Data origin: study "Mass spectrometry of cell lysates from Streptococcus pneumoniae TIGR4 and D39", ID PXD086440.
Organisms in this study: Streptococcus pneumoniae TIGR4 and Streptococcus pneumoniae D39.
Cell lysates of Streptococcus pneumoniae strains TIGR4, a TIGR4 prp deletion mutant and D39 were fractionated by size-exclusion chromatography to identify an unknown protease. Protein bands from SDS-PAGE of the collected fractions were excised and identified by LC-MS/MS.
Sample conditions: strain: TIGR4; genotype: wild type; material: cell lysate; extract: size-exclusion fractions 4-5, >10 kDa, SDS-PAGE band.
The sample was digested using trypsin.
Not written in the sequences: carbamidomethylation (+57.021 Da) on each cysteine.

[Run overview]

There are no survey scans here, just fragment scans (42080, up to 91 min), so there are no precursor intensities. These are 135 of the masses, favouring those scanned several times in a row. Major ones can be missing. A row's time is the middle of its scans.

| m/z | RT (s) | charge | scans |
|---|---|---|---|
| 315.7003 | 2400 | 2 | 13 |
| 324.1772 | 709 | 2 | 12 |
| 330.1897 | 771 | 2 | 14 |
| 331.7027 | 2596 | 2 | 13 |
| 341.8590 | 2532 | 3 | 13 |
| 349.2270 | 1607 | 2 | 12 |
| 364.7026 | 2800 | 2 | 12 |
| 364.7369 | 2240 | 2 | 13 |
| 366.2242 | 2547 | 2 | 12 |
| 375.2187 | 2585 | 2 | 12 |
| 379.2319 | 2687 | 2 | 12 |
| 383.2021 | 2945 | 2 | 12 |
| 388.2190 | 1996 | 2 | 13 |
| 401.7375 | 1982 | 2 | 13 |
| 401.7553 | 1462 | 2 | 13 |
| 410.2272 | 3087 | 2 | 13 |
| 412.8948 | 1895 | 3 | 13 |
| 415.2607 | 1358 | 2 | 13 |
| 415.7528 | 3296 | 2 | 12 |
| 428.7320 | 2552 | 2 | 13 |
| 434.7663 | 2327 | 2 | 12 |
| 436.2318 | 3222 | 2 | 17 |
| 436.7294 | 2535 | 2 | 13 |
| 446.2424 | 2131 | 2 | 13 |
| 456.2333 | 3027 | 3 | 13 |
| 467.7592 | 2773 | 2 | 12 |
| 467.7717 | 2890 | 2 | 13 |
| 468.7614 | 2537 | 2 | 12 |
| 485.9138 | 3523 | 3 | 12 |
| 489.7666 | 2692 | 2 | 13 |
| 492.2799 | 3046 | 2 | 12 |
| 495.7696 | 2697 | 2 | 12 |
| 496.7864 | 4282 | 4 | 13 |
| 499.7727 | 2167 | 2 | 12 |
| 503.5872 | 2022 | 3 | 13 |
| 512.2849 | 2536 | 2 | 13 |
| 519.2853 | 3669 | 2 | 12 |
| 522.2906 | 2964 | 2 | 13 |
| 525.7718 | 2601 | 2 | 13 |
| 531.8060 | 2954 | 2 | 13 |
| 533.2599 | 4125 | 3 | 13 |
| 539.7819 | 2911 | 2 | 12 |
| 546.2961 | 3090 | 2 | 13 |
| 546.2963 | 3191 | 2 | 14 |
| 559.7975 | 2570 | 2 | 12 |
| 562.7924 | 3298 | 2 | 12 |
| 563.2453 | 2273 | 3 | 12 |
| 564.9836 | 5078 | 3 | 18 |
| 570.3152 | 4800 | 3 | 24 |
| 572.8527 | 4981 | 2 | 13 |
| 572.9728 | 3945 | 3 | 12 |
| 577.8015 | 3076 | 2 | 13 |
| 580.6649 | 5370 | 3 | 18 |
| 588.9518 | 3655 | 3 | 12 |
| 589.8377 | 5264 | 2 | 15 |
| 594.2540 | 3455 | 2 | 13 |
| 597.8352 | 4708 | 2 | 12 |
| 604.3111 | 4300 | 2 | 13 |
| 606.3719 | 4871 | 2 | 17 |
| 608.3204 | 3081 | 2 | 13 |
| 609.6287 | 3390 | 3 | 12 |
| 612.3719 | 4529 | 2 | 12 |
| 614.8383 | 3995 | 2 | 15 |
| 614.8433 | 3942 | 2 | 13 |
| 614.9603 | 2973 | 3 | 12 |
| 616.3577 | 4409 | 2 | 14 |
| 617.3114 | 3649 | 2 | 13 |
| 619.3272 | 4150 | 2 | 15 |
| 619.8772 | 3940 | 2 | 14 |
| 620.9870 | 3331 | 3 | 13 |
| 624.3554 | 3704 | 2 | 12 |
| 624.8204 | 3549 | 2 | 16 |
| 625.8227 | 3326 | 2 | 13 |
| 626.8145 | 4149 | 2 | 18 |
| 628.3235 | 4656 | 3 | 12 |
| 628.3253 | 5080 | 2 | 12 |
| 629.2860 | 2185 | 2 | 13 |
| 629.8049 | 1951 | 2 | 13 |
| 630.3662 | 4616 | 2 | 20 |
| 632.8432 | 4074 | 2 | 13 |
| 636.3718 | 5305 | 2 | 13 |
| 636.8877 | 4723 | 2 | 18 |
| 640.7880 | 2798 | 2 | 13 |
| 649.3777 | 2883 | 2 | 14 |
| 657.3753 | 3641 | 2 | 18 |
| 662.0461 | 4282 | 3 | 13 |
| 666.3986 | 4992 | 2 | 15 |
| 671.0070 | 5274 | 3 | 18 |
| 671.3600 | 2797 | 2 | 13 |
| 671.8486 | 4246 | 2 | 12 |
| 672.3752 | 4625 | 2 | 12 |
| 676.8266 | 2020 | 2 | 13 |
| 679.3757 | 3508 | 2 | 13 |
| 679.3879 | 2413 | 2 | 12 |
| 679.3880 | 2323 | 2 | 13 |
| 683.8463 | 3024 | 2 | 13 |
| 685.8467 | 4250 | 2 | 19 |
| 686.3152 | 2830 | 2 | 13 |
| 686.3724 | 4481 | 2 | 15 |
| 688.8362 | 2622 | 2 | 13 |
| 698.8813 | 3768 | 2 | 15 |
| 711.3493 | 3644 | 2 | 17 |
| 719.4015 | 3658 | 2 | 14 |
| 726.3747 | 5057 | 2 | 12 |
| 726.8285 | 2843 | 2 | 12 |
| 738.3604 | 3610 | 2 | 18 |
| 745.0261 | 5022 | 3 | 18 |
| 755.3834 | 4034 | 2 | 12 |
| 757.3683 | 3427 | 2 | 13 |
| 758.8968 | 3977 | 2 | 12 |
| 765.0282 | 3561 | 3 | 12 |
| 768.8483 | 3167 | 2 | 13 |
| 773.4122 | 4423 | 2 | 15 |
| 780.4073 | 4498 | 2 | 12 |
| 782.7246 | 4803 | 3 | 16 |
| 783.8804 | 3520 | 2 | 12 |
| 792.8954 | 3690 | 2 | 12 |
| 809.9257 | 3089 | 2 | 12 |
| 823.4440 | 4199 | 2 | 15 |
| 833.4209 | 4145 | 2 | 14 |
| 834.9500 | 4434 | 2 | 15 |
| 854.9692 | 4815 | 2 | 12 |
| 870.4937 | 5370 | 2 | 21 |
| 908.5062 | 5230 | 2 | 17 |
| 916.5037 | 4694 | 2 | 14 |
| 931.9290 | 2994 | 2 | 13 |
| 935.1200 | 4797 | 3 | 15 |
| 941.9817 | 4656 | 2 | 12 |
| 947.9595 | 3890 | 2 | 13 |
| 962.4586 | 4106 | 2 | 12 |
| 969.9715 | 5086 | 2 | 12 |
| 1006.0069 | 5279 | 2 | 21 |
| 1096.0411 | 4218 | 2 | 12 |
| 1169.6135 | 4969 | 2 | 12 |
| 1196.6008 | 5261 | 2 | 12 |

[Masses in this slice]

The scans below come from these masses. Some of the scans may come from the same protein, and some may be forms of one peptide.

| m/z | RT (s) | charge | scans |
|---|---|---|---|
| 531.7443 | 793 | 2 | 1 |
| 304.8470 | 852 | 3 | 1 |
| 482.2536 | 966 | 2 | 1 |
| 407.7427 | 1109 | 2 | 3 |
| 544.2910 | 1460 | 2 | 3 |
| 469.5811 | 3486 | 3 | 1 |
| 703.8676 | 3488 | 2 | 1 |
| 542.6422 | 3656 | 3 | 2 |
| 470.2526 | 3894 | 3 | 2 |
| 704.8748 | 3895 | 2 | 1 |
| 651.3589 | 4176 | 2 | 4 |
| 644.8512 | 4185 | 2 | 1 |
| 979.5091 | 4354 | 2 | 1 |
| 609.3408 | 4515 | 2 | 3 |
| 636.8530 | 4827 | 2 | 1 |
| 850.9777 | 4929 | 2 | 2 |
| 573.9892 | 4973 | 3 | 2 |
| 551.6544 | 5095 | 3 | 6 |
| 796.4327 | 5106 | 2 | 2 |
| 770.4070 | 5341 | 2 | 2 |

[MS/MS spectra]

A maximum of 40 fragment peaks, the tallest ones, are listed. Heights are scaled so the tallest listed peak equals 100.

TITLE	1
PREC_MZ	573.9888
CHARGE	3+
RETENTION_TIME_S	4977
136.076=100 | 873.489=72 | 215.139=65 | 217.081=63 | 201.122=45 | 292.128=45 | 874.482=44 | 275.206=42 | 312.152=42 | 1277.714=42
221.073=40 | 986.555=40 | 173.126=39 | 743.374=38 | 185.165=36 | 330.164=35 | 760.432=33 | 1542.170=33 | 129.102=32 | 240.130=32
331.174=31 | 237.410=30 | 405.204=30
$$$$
Assigned peaks:
| m/z | ion |
|---|---|
| 136.08 | imm Y |
| 873.49 | y7+ |
| 217.08 | SE internal |
| 201.12 | b2+ |
| 292.13 | AGY internal |
| 275.21 | y2+ |
| 312.15 | b3-H2O+ |
| 1277.71 | y11+ |
| 173.13 | a2+ |
| 330.16 | b3+ |
| 760.43 | y6+ |
| 129.10 | y1-H2O+ |
Assignment: LSEIAGYLLQDIEKK (very likely)

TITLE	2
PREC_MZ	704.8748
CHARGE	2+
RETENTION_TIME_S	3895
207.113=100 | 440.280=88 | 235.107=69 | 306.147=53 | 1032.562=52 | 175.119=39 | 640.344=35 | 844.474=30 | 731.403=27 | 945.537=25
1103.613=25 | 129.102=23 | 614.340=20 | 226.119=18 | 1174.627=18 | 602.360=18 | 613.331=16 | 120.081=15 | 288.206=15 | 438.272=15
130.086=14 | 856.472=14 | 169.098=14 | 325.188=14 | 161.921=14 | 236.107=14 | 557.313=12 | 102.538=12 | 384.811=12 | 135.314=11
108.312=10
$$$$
Assigned peaks:
| m/z | ion |
|---|---|
| 207.11 | a2+ |
| 235.11 | b2+ |
| 306.15 | b3+ |
| 1032.56 | y9+ |
| 175.12 | y1+ |
| 844.47 | y7+ |
| 731.40 | y6+ |
| 945.54 | y8+ |
| 1103.61 | y10+ |
| 1174.63 | y11+ |
| 602.36 | y5+ |
| 120.08 | imm F |
Assignment: SFAASTLEEIGKR (near certain)

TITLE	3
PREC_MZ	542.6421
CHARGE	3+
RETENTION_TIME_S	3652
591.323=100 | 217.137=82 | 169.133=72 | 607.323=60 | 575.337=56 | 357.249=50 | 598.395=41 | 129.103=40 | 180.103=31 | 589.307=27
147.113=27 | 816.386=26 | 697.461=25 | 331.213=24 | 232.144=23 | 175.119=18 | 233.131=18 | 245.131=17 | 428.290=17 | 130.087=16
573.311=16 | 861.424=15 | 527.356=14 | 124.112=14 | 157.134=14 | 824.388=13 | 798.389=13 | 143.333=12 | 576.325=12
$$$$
Assigned peaks:
| m/z | ion |
|---|---|
| 357.25 | y3+ |
| 598.40 | y6+ |
| 129.10 | y1-H2O+ |
| 147.11 | y1+ |
| 816.39 | b7+ |
| 697.46 | y7+ |
| 428.29 | y4+ |
| 130.09 | y1-NH3+ |
| 527.36 | y5+ |
Assignment: LKDDTDQIVAVAPIK (near certain)

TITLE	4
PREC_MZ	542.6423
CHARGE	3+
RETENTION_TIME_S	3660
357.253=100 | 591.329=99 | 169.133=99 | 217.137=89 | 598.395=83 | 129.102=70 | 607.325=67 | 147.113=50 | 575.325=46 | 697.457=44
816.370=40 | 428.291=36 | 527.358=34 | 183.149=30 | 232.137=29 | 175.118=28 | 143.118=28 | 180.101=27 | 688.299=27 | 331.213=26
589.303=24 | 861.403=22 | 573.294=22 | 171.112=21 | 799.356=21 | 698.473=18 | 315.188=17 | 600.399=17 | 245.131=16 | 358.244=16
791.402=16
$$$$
Same precursor as scan 3 and at about the same time. Shared peaks include scan 3's b7+, y1+, y3+, y4+, y5+, y6+ and y7+.
Assigned peaks:
| m/z | ion |
|---|---|
| 357.25 | y3+ |
| 598.40 | y6+ |
| 129.10 | y1-H2O+ |
| 147.11 | y1+ |
| 697.46 | y7+ |
| 816.37 | b7+ |
| 428.29 | y4+ |
| 527.36 | y5+ |
| 573.29 | b5+ |
| 799.36 | b7-NH3+ |
Assignment: LKDDTDQIVAVAPIK (near certain)

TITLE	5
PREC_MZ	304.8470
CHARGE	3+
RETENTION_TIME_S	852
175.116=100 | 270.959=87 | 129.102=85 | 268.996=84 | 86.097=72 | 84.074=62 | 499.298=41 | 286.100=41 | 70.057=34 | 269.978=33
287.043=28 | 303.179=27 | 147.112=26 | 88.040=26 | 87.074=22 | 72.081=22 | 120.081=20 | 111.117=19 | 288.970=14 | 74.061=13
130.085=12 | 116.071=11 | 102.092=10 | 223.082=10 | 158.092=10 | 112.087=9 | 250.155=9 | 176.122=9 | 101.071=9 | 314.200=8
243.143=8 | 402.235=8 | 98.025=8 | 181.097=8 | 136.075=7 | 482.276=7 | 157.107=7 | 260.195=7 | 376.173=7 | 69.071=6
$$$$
Assigned peaks:
| m/z | ion |
|---|---|
| 175.12 | y1+ |
| 86.10 | imm L/I |
| 499.30 | y4+ |
| 303.18 | y2+ |
| 88.04 | a1+ |
| 72.08 | imm V |
| 158.09 | y1-NH3+ |
| 112.09 | imm R-NH3 |
| 250.16 | y4++ |
| 101.07 | imm Q |
| 314.20 | y5++ |
| 482.28 | y4-NH3+ |
| 157.11 | y1-H2O+ |
Assignment: DGLKPVQR (very likely)

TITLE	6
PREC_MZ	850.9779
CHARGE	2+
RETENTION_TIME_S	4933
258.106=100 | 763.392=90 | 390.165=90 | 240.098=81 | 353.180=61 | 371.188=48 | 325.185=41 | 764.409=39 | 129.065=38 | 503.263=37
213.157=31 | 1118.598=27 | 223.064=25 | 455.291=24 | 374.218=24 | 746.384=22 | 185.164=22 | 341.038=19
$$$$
Assigned peaks:
| m/z | ion |
|---|---|
| 258.11 | b2+ |
| 763.39 | y6+ |
| 390.17 | PYE internal |
| 240.10 | b2-H2O+ |
| 353.18 | b3-H2O+ |
| 371.19 | b3+ |
| 503.26 | y8++ |
| 213.16 | IV internal |
| 1118.60 | y9+ |
| 185.16 | IV-CO internal |
Assignment: EQIVIIEIPYEINK (very likely)

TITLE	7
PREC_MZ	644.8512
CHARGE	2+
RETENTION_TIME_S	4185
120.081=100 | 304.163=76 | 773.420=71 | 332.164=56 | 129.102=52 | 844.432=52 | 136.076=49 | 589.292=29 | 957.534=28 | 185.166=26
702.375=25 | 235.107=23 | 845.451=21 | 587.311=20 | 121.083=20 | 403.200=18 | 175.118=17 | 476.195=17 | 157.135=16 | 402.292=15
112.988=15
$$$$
Assigned peaks:
| m/z | ion |
|---|---|
| 304.16 | y2+ |
| 773.42 | y7+ |
| 332.16 | b3+ |
| 589.29 | y5+ |
| 957.53 | y9+ |
| 702.38 | y6+ |
| 587.31 | b6+ |
| 403.20 | AM[+15.9949]LA internal |
| 175.12 | y1+ |
| 157.14 | a2+ |
Assignment: IAM[+15.9949]LAAIIGDER (near certain)

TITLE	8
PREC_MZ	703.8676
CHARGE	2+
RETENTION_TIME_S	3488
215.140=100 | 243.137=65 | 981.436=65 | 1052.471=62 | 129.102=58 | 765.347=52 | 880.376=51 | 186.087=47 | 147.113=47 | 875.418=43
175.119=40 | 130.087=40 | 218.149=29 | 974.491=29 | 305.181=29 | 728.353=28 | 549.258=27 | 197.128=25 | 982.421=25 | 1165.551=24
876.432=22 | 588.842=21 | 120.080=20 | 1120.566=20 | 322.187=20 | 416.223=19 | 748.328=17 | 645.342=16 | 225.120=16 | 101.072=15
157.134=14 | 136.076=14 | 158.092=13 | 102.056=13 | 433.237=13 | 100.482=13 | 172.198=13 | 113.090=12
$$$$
Assigned peaks:
| m/z | ion |
|---|---|
| 129.10 | y1-H2O+ |
| 147.11 | y1+ |
| 875.42 | b7+ |
| 130.09 | y1-NH3+ |
| 218.15 | y2+ |
| 974.49 | b8+ |
| 305.18 | y3+ |
| 728.35 | b6+ |
| 588.84 | y10++ |
| 120.08 | imm F |
| 433.24 | y4+ |
Assignment: DDDRLIFVQSAK (near certain)

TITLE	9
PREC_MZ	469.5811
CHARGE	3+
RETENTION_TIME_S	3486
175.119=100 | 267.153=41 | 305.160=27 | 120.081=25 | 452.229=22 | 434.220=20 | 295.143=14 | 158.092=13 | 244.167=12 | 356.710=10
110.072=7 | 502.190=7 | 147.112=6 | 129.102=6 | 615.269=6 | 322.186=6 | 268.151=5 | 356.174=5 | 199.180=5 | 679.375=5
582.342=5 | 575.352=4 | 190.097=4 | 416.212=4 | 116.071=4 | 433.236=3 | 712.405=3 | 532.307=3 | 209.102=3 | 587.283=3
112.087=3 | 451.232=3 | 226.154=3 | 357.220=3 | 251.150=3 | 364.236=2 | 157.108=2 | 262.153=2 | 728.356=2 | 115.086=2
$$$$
Same neutral mass as scan 8, in a different charge state and at about the same time. Recurring here: that scan's b6+, y1+ and y4+.
Assigned peaks:
| m/z | ion |
|---|---|
| 120.08 | imm F |
| 502.19 | b4+ |
| 147.11 | y1+ |
| 129.10 | y1-H2O+ |
| 615.27 | b5+ |
| 679.38 | y6+ |
| 416.21 | y4-NH3+ |
| 433.24 | y4+ |
| 532.31 | y5+ |
| 112.09 | imm R-NH3 |
| 728.36 | b6+ |
Assignment: DDDRLIFVQSAK (near certain)

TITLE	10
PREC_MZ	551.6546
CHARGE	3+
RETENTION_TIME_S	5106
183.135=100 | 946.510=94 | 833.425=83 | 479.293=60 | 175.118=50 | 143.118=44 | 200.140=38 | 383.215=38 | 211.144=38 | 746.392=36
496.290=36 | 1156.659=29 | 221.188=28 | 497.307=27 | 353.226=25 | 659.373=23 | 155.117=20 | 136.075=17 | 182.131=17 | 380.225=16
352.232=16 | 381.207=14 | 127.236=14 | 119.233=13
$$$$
Assigned peaks:
| m/z | ion |
|---|---|
| 946.51 | y8+ |
| 833.43 | y7+ |
| 479.29 | b5-H2O+ |
| 175.12 | y1+ |
| 200.14 | a2+ |
| 383.22 | y3+ |
| 211.14 | PI internal |
| 746.39 | y6+ |
| 497.31 | b5+ |
| 136.08 | imm Y |
| 380.23 | b4-H2O+ |
Assignment: QVGIVPILSSYIAHR (near certain)

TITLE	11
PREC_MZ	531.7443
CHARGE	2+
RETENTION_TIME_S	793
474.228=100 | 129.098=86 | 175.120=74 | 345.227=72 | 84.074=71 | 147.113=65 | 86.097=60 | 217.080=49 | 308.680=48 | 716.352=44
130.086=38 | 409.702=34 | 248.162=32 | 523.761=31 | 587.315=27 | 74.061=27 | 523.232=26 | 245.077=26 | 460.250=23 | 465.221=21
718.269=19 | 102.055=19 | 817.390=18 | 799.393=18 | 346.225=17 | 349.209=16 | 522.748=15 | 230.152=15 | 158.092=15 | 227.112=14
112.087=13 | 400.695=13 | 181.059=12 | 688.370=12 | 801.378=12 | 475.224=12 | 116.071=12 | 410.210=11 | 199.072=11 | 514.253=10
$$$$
Assigned peaks:
| m/z | ion |
|---|---|
| 474.23 | y8++ |
| 175.12 | y1+ |
| 345.23 | y3+ |
| 86.10 | imm L/I |
| 217.08 | a2+ |
| 308.68 | y5++ |
| 409.70 | y7++ |
| 523.23 | p-NH3++ |
| 245.08 | b2+ |
| 460.25 | y4+ |
| 465.22 | y8-H2O++ |
| 718.27 | b6+ |
| 102.06 | imm E |
| 522.75 | p-H2O++ |
| 158.09 | y1-NH3+ |
| 112.09 | imm R-NH3 |
| 801.38 | y7-NH3+ |
Assignment: DESDRDGLR (near certain)

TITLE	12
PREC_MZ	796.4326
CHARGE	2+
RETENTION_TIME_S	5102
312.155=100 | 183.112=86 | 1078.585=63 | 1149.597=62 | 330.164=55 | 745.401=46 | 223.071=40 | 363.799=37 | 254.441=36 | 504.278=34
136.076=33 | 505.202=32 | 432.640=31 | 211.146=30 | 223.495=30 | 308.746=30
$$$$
Against scan 1, the neutral mass is about 128.09 Da lighter. Shared peaks include scan 1's b3+. Moved by the same mass: scan 1's y7+ to 745.40 (y6+ here), y11+ to 1149.60 (y10+ here).
Assigned peaks:
| m/z | ion |
|---|---|
| 312.16 | b3-H2O+ |
| 183.11 | b2-H2O+ |
| 1078.59 | y9+ |
| 1149.60 | y10+ |
| 330.16 | b3+ |
| 745.40 | y6+ |
| 136.08 | imm Y |
Assignment: LSEIAGYLLQDIEK (very likely)

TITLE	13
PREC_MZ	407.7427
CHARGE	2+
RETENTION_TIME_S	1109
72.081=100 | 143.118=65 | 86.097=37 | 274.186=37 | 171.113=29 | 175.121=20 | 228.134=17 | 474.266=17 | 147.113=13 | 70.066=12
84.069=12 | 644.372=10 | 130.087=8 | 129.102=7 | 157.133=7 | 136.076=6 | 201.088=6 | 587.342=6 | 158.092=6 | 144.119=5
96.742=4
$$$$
Assigned peaks:
| m/z | ion |
|---|---|
| 72.08 | imm V |
| 143.12 | a2+ |
| 86.10 | imm L/I |
| 274.19 | y2+ |
| 171.11 | b2+ |
| 175.12 | y1+ |
| 228.13 | b3+ |
| 474.27 | y4+ |
| 644.37 | y6+ |
| 201.09 | AE internal |
| 158.09 | y1-NH3+ |
Assignment: VAGIAEVR (near certain)

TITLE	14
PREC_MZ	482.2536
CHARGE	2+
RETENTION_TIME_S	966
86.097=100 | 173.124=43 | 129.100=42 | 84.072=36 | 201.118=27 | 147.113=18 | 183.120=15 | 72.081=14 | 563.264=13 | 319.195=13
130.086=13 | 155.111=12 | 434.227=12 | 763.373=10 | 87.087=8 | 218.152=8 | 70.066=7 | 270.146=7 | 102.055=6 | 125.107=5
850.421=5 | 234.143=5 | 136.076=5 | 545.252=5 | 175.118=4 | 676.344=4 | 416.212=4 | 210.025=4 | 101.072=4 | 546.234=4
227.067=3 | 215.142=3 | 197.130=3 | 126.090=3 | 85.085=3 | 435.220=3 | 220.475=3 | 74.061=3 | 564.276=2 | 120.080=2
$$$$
Assigned peaks:
| m/z | ion |
|---|---|
| 86.10 | imm L/I |
| 147.11 | y1+ |
| 563.26 | y5+ |
| 319.20 | y3+ |
| 130.09 | y1-NH3+ |
| 434.23 | y4+ |
| 763.37 | y7+ |
| 218.15 | y2+ |
| 270.15 | b3-H2O+ |
| 102.06 | imm E |
| 850.42 | y8+ |
| 545.25 | y5-H2O+ |
| 676.34 | y6+ |
| 416.21 | y4-H2O+ |
| 546.23 | y5-NH3+ |
| 74.06 | imm T |
Assignment: LSSLEDTAK (near certain)

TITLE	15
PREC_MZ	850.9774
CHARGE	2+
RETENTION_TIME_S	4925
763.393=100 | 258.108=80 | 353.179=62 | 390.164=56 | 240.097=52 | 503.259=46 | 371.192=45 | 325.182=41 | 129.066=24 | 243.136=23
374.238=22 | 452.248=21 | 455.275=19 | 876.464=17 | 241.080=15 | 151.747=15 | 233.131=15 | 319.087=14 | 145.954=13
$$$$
The same precursor as scan 6 and at about the same time. Shared peaks include scan 6's b2+, b3+, y6+ and y8++.
Assigned peaks:
| m/z | ion |
|---|---|
| 763.39 | y6+ |
| 258.11 | b2+ |
| 353.18 | b3-H2O+ |
| 390.16 | PYE internal |
| 240.10 | b2-H2O+ |
| 503.26 | y8++ |
| 371.19 | b3+ |
| 374.24 | y3+ |
| 452.25 | b4-H2O+ |
| 876.46 | y7+ |
| 241.08 | b2-NH3+ |
Assignment: EQIVIIEIPYEINK (very likely)

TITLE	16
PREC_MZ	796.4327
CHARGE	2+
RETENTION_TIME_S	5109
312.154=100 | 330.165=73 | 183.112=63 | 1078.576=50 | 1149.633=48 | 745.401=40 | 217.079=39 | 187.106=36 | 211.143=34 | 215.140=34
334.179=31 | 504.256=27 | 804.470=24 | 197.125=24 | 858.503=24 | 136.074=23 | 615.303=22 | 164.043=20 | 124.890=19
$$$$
The same precursor as scan 12 and at about the same time. The peaks in common include that scan's b3+, y6+ and y9+.
Assigned peaks:
| m/z | ion |
|---|---|
| 312.15 | b3-H2O+ |
| 330.17 | b3+ |
| 183.11 | b2-H2O+ |
| 1078.58 | y9+ |
| 1149.63 | y10+ |
| 745.40 | y6+ |
| 217.08 | SE internal |
| 858.50 | y7+ |
| 136.07 | imm Y |
| 615.30 | y5-NH3+ |
Assignment: LSEIAGYLLQDIEK (very likely)

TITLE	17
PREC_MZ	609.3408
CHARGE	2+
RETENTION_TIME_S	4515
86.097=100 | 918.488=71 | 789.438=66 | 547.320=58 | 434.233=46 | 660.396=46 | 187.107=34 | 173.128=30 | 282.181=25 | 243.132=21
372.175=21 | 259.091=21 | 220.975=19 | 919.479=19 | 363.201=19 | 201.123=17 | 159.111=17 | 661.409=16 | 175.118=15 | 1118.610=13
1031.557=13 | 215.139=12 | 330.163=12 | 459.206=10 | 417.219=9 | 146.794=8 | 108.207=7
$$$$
Assigned peaks:
| m/z | ion |
|---|---|
| 86.10 | imm L/I |
| 918.49 | y8+ |
| 789.44 | y7+ |
| 547.32 | y5+ |
| 434.23 | y4+ |
| 660.40 | y6+ |
| 187.11 | b2+ |
| 173.13 | SI-CO internal |
| 282.18 | b3-H2O+ |
| 243.13 | IE internal |
| 372.18 | IEE internal |
| 259.09 | EE internal |
| 363.20 | y3+ |
| 201.12 | SI internal |
| 159.11 | a2+ |
| 175.12 | y1+ |
| 1118.61 | y10+ |
| 1031.56 | y9+ |
| 215.14 | IE-CO internal |
| 330.16 | SIE internal |
| 459.21 | SIEE internal |
Assignment: VSIEEILATSR (near certain)

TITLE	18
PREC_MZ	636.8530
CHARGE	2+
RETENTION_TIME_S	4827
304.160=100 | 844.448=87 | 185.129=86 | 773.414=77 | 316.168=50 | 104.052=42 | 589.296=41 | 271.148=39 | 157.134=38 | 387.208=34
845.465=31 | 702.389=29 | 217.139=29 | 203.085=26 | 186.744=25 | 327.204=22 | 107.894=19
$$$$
Compared with scan 7, the neutral mass is about 16.00 Da lighter. Shared peaks include that scan's y2+, y5+, y6+ and y7+. Shifted by that mass: that scan's b3+ to 316.17.
Assigned peaks:
| m/z | ion |
|---|---|
| 304.16 | y2+ |
| 844.45 | y8+ |
| 185.13 | b2+ |
| 773.41 | y7+ |
| 316.17 | b3+ |
| 104.05 | imm M |
| 589.30 | y5+ |
| 157.13 | a2+ |
| 387.21 | y7++ |
| 702.39 | y6+ |
| 203.09 | AM internal |
Assignment: IAMLAAIIGDER (near certain)

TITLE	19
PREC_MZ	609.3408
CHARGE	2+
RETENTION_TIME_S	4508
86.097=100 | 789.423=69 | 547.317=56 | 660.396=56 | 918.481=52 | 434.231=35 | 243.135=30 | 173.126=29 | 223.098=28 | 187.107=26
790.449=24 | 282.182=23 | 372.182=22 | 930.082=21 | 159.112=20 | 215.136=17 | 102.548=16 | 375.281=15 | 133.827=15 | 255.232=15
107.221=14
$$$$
Same precursor as scan 17 and at about the same time. The peaks in common include scan 17's b2+, y4+, y5+, y6+ and y8+.
Assigned peaks:
| m/z | ion |
|---|---|
| 86.10 | imm L/I |
| 547.32 | y5+ |
| 660.40 | y6+ |
| 918.48 | y8+ |
| 434.23 | y4+ |
| 187.11 | b2+ |
| 282.18 | b3-H2O+ |
| 159.11 | a2+ |
Assignment: VSIEEILATSR (near certain)

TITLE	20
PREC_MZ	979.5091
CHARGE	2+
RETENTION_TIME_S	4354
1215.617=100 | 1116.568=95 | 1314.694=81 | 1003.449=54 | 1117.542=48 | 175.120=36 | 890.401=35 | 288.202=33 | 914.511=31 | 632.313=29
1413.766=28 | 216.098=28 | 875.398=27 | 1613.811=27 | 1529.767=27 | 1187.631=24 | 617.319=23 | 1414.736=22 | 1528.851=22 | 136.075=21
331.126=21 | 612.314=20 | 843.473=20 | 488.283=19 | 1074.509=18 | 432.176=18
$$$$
Assigned peaks:
| m/z | ion |
|---|---|
| 1215.62 | y10+ |
| 1116.57 | y9+ |
| 1314.69 | y11+ |
| 1003.45 | y8+ |
| 175.12 | y1+ |
| 288.20 | y2+ |
| 1413.77 | y12+ |
| 216.10 | TN internal |
| 875.40 | y7+ |
| 617.32 | y5+ |
| 331.13 | NTD internal |
| 488.28 | y4+ |
Assignment: LTNTDVVVLQEEEAELR (near certain)

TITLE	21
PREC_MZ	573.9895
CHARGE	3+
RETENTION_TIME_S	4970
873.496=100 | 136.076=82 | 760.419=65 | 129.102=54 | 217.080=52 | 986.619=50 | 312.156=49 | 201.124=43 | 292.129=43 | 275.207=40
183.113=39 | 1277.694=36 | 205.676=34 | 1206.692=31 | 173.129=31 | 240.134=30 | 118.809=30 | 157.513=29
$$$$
The same precursor as scan 1 and at about the same time. Shared peaks include that scan's b2+, y2+, y6+, y7+ and y11+.
Assigned peaks:
| m/z | ion |
|---|---|
| 873.50 | y7+ |
| 136.08 | imm Y |
| 760.42 | y6+ |
| 129.10 | y1-H2O+ |
| 217.08 | SE internal |
| 312.16 | b3-H2O+ |
| 201.12 | b2+ |
| 292.13 | AGY internal |
| 275.21 | y2+ |
| 183.11 | b2-H2O+ |
| 1277.69 | y11+ |
| 1206.69 | y10+ |
| 173.13 | a2+ |
Assignment: LSEIAGYLLQDIEKK (very likely)

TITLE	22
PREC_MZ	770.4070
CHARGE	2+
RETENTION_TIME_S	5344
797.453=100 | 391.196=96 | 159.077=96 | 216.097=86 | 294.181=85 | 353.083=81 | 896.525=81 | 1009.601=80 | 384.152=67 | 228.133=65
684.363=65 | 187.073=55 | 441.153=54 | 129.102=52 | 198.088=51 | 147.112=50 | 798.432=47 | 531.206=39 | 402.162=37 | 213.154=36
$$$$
Assigned peaks:
| m/z | ion |
|---|---|
| 797.45 | y6+ |
| 391.20 | LNY internal |
| 159.08 | a2+ |
| 216.10 | NT internal |
| 294.18 | y2+ |
| 896.53 | y7+ |
| 1009.60 | y8+ |
| 384.15 | b4-H2O+ |
| 228.13 | LN internal |
| 684.36 | y5+ |
| 187.07 | b2+ |
| 129.10 | y1-H2O+ |
| 198.09 | NT-H2O internal |
| 147.11 | y1+ |
| 531.21 | b5+ |
| 402.16 | b4+ |
Assignment: DANTELVLNYLFK (near certain)

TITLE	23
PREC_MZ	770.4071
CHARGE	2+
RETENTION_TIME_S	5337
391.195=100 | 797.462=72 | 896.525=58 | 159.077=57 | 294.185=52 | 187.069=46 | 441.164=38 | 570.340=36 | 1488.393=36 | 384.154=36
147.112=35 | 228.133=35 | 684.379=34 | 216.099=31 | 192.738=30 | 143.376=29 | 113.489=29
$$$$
The same precursor as scan 22 and at about the same time. The peaks in common include scan 22's b2+, y1+, y2+, y5+, y6+ and y7+.
Assigned peaks:
| m/z | ion |
|---|---|
| 797.46 | y6+ |
| 896.53 | y7+ |
| 159.08 | a2+ |
| 294.19 | y2+ |
| 187.07 | b2+ |
| 570.34 | y4+ |
| 384.15 | b4-H2O+ |
| 147.11 | y1+ |
| 684.38 | y5+ |
| 216.10 | NT internal |
Assignment: DANTELVLNYLFK (near certain)

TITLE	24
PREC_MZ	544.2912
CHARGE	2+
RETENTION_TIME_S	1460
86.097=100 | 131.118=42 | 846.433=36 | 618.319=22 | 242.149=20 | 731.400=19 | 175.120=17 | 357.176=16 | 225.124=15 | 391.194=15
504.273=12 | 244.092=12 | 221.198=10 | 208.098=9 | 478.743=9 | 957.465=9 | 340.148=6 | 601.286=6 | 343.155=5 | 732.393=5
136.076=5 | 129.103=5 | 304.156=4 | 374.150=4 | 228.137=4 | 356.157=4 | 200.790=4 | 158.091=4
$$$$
Assigned peaks:
| m/z | ion |
|---|---|
| 86.10 | imm L/I |
| 846.43 | y7+ |
| 618.32 | y5+ |
| 242.15 | b2+ |
| 731.40 | y6+ |
| 175.12 | y1+ |
| 357.18 | b3+ |
| 225.12 | b2-NH3+ |
| 391.19 | y3+ |
| 504.27 | y4+ |
| 244.09 | QD internal |
| 478.74 | y8-H2O++ |
| 957.47 | y8-NH3+ |
| 340.15 | b3-NH3+ |
| 601.29 | y5-NH3+ |
| 304.16 | y2+ |
| 158.09 | y1-NH3+ |
Assignment: LQDLNLSER (near certain)

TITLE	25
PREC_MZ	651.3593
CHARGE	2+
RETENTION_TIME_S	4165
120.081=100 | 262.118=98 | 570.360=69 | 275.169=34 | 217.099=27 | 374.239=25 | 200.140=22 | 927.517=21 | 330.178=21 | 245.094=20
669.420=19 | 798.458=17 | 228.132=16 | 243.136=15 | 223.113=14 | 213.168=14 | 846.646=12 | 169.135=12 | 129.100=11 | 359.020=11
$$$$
Assigned peaks:
| m/z | ion |
|---|---|
| 120.08 | imm F |
| 262.12 | b2+ |
| 570.36 | y6+ |
| 275.17 | y3+ |
| 374.24 | y4+ |
| 200.14 | y2-H2O+ |
| 927.52 | y9+ |
| 245.09 | b2-NH3+ |
| 669.42 | y7+ |
| 798.46 | y8+ |
| 228.13 | NI internal |
| 243.14 | IE internal |
Assignment: FNIEEVPVVGAK (near certain)

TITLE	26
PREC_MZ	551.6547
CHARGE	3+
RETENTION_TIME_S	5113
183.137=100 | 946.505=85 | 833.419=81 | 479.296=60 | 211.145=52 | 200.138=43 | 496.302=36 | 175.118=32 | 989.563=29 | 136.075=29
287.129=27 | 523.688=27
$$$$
The same precursor as scan 10 and at about the same time. The peaks in common include scan 10's y1+, y7+ and y8+.
Assigned peaks:
| m/z | ion |
|---|---|
| 946.51 | y8+ |
| 833.42 | y7+ |
| 479.30 | b5-H2O+ |
| 211.15 | PI internal |
| 200.14 | a2+ |
| 496.30 | y4+ |
| 175.12 | y1+ |
| 136.08 | imm Y |
Assignment: QVGIVPILSSYIAHR (very likely)

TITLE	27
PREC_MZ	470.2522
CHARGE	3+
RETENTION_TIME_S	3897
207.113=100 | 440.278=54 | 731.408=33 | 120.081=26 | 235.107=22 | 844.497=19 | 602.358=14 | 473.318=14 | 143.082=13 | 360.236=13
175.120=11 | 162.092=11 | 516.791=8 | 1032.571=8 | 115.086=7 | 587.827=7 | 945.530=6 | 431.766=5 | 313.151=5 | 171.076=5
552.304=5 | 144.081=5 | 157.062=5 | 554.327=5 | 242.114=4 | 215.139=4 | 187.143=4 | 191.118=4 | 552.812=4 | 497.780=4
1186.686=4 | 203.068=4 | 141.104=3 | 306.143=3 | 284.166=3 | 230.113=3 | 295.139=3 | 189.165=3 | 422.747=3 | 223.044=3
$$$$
The same neutral mass as scan 2, in a different charge state and at about the same time. Shared peaks include that scan's b2+, b3+, y1+, y5+, y6+, y8+ and y9+.
Assigned peaks:
| m/z | ion |
|---|---|
| 207.11 | a2+ |
| 731.41 | y6+ |
| 120.08 | imm F |
| 235.11 | b2+ |
| 844.50 | y7+ |
| 602.36 | y5+ |
| 473.32 | y4+ |
| 143.08 | AA internal |
| 360.24 | y3+ |
| 175.12 | y1+ |
| 516.79 | y9++ |
| 1032.57 | y9+ |
| 115.09 | AA-CO internal |
| 587.83 | y11++ |
| 945.53 | y8+ |
| 552.30 | y10++ |
| 215.14 | TL internal |
| 187.14 | TL-CO internal |
| 306.14 | b3+ |
| 230.11 | AAS internal |
| 422.75 | y7++ |
Assignment: SFAASTLEEIGKR (near certain)

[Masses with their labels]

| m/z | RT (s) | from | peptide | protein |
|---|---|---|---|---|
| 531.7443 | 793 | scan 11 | DESDRDGLR | parC |
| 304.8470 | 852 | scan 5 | DGLKPVQR | parC |
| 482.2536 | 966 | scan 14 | LSSLEDTAK | parC |
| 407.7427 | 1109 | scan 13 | VAGIAEVR | parC |
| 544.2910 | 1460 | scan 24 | LQDLNLSER | parC |
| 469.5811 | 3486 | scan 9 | DDDRLIFVQSAK | parC |
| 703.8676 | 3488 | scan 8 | DDDRLIFVQSAK | parC |
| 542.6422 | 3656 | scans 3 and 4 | LKDDTDQIVAVAPIK | parC |
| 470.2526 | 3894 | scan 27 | SFAASTLEEIGKR | parC |
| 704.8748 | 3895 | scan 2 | SFAASTLEEIGKR | parC |
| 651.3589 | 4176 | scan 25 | FNIEEVPVVGAK | parC |
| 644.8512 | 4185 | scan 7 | IAM[+15.9949]LAAIIGDER | parC |
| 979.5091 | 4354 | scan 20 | LTNTDVVVLQEEEAELR | parC |
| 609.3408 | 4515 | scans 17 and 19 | VSIEEILATSR | parC |
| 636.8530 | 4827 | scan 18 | IAMLAAIIGDER | parC |
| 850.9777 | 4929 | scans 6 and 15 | EQIVIIEIPYEINK | parC |
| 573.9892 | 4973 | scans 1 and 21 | LSEIAGYLLQDIEKK | parC |
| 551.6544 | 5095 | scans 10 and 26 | QVGIVPILSSYIAHR | parC |
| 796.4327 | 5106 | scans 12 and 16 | LSEIAGYLLQDIEK | parC |
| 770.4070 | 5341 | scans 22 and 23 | DANTELVLNYLFK | parC |

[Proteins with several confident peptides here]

- Scans 1, 2, 3, 4, 5, 6, 7, 8, 9, 10, 11, 12, 13, 14, 15, 16, 17, 18, 19, 20, 21, 22, 23, 24, 25, 26 and 27: 17 peptides of DNA topoisomerase 4 subunit A (parC, P72525). These scans cover residues 35-42, 123-137, 252-265, 281-297, 305-317, 339-353, 427-443, 446-457, 479-487, 519-543, 638-652, 668-679, 717-727 and 786-794 of its 823 residues.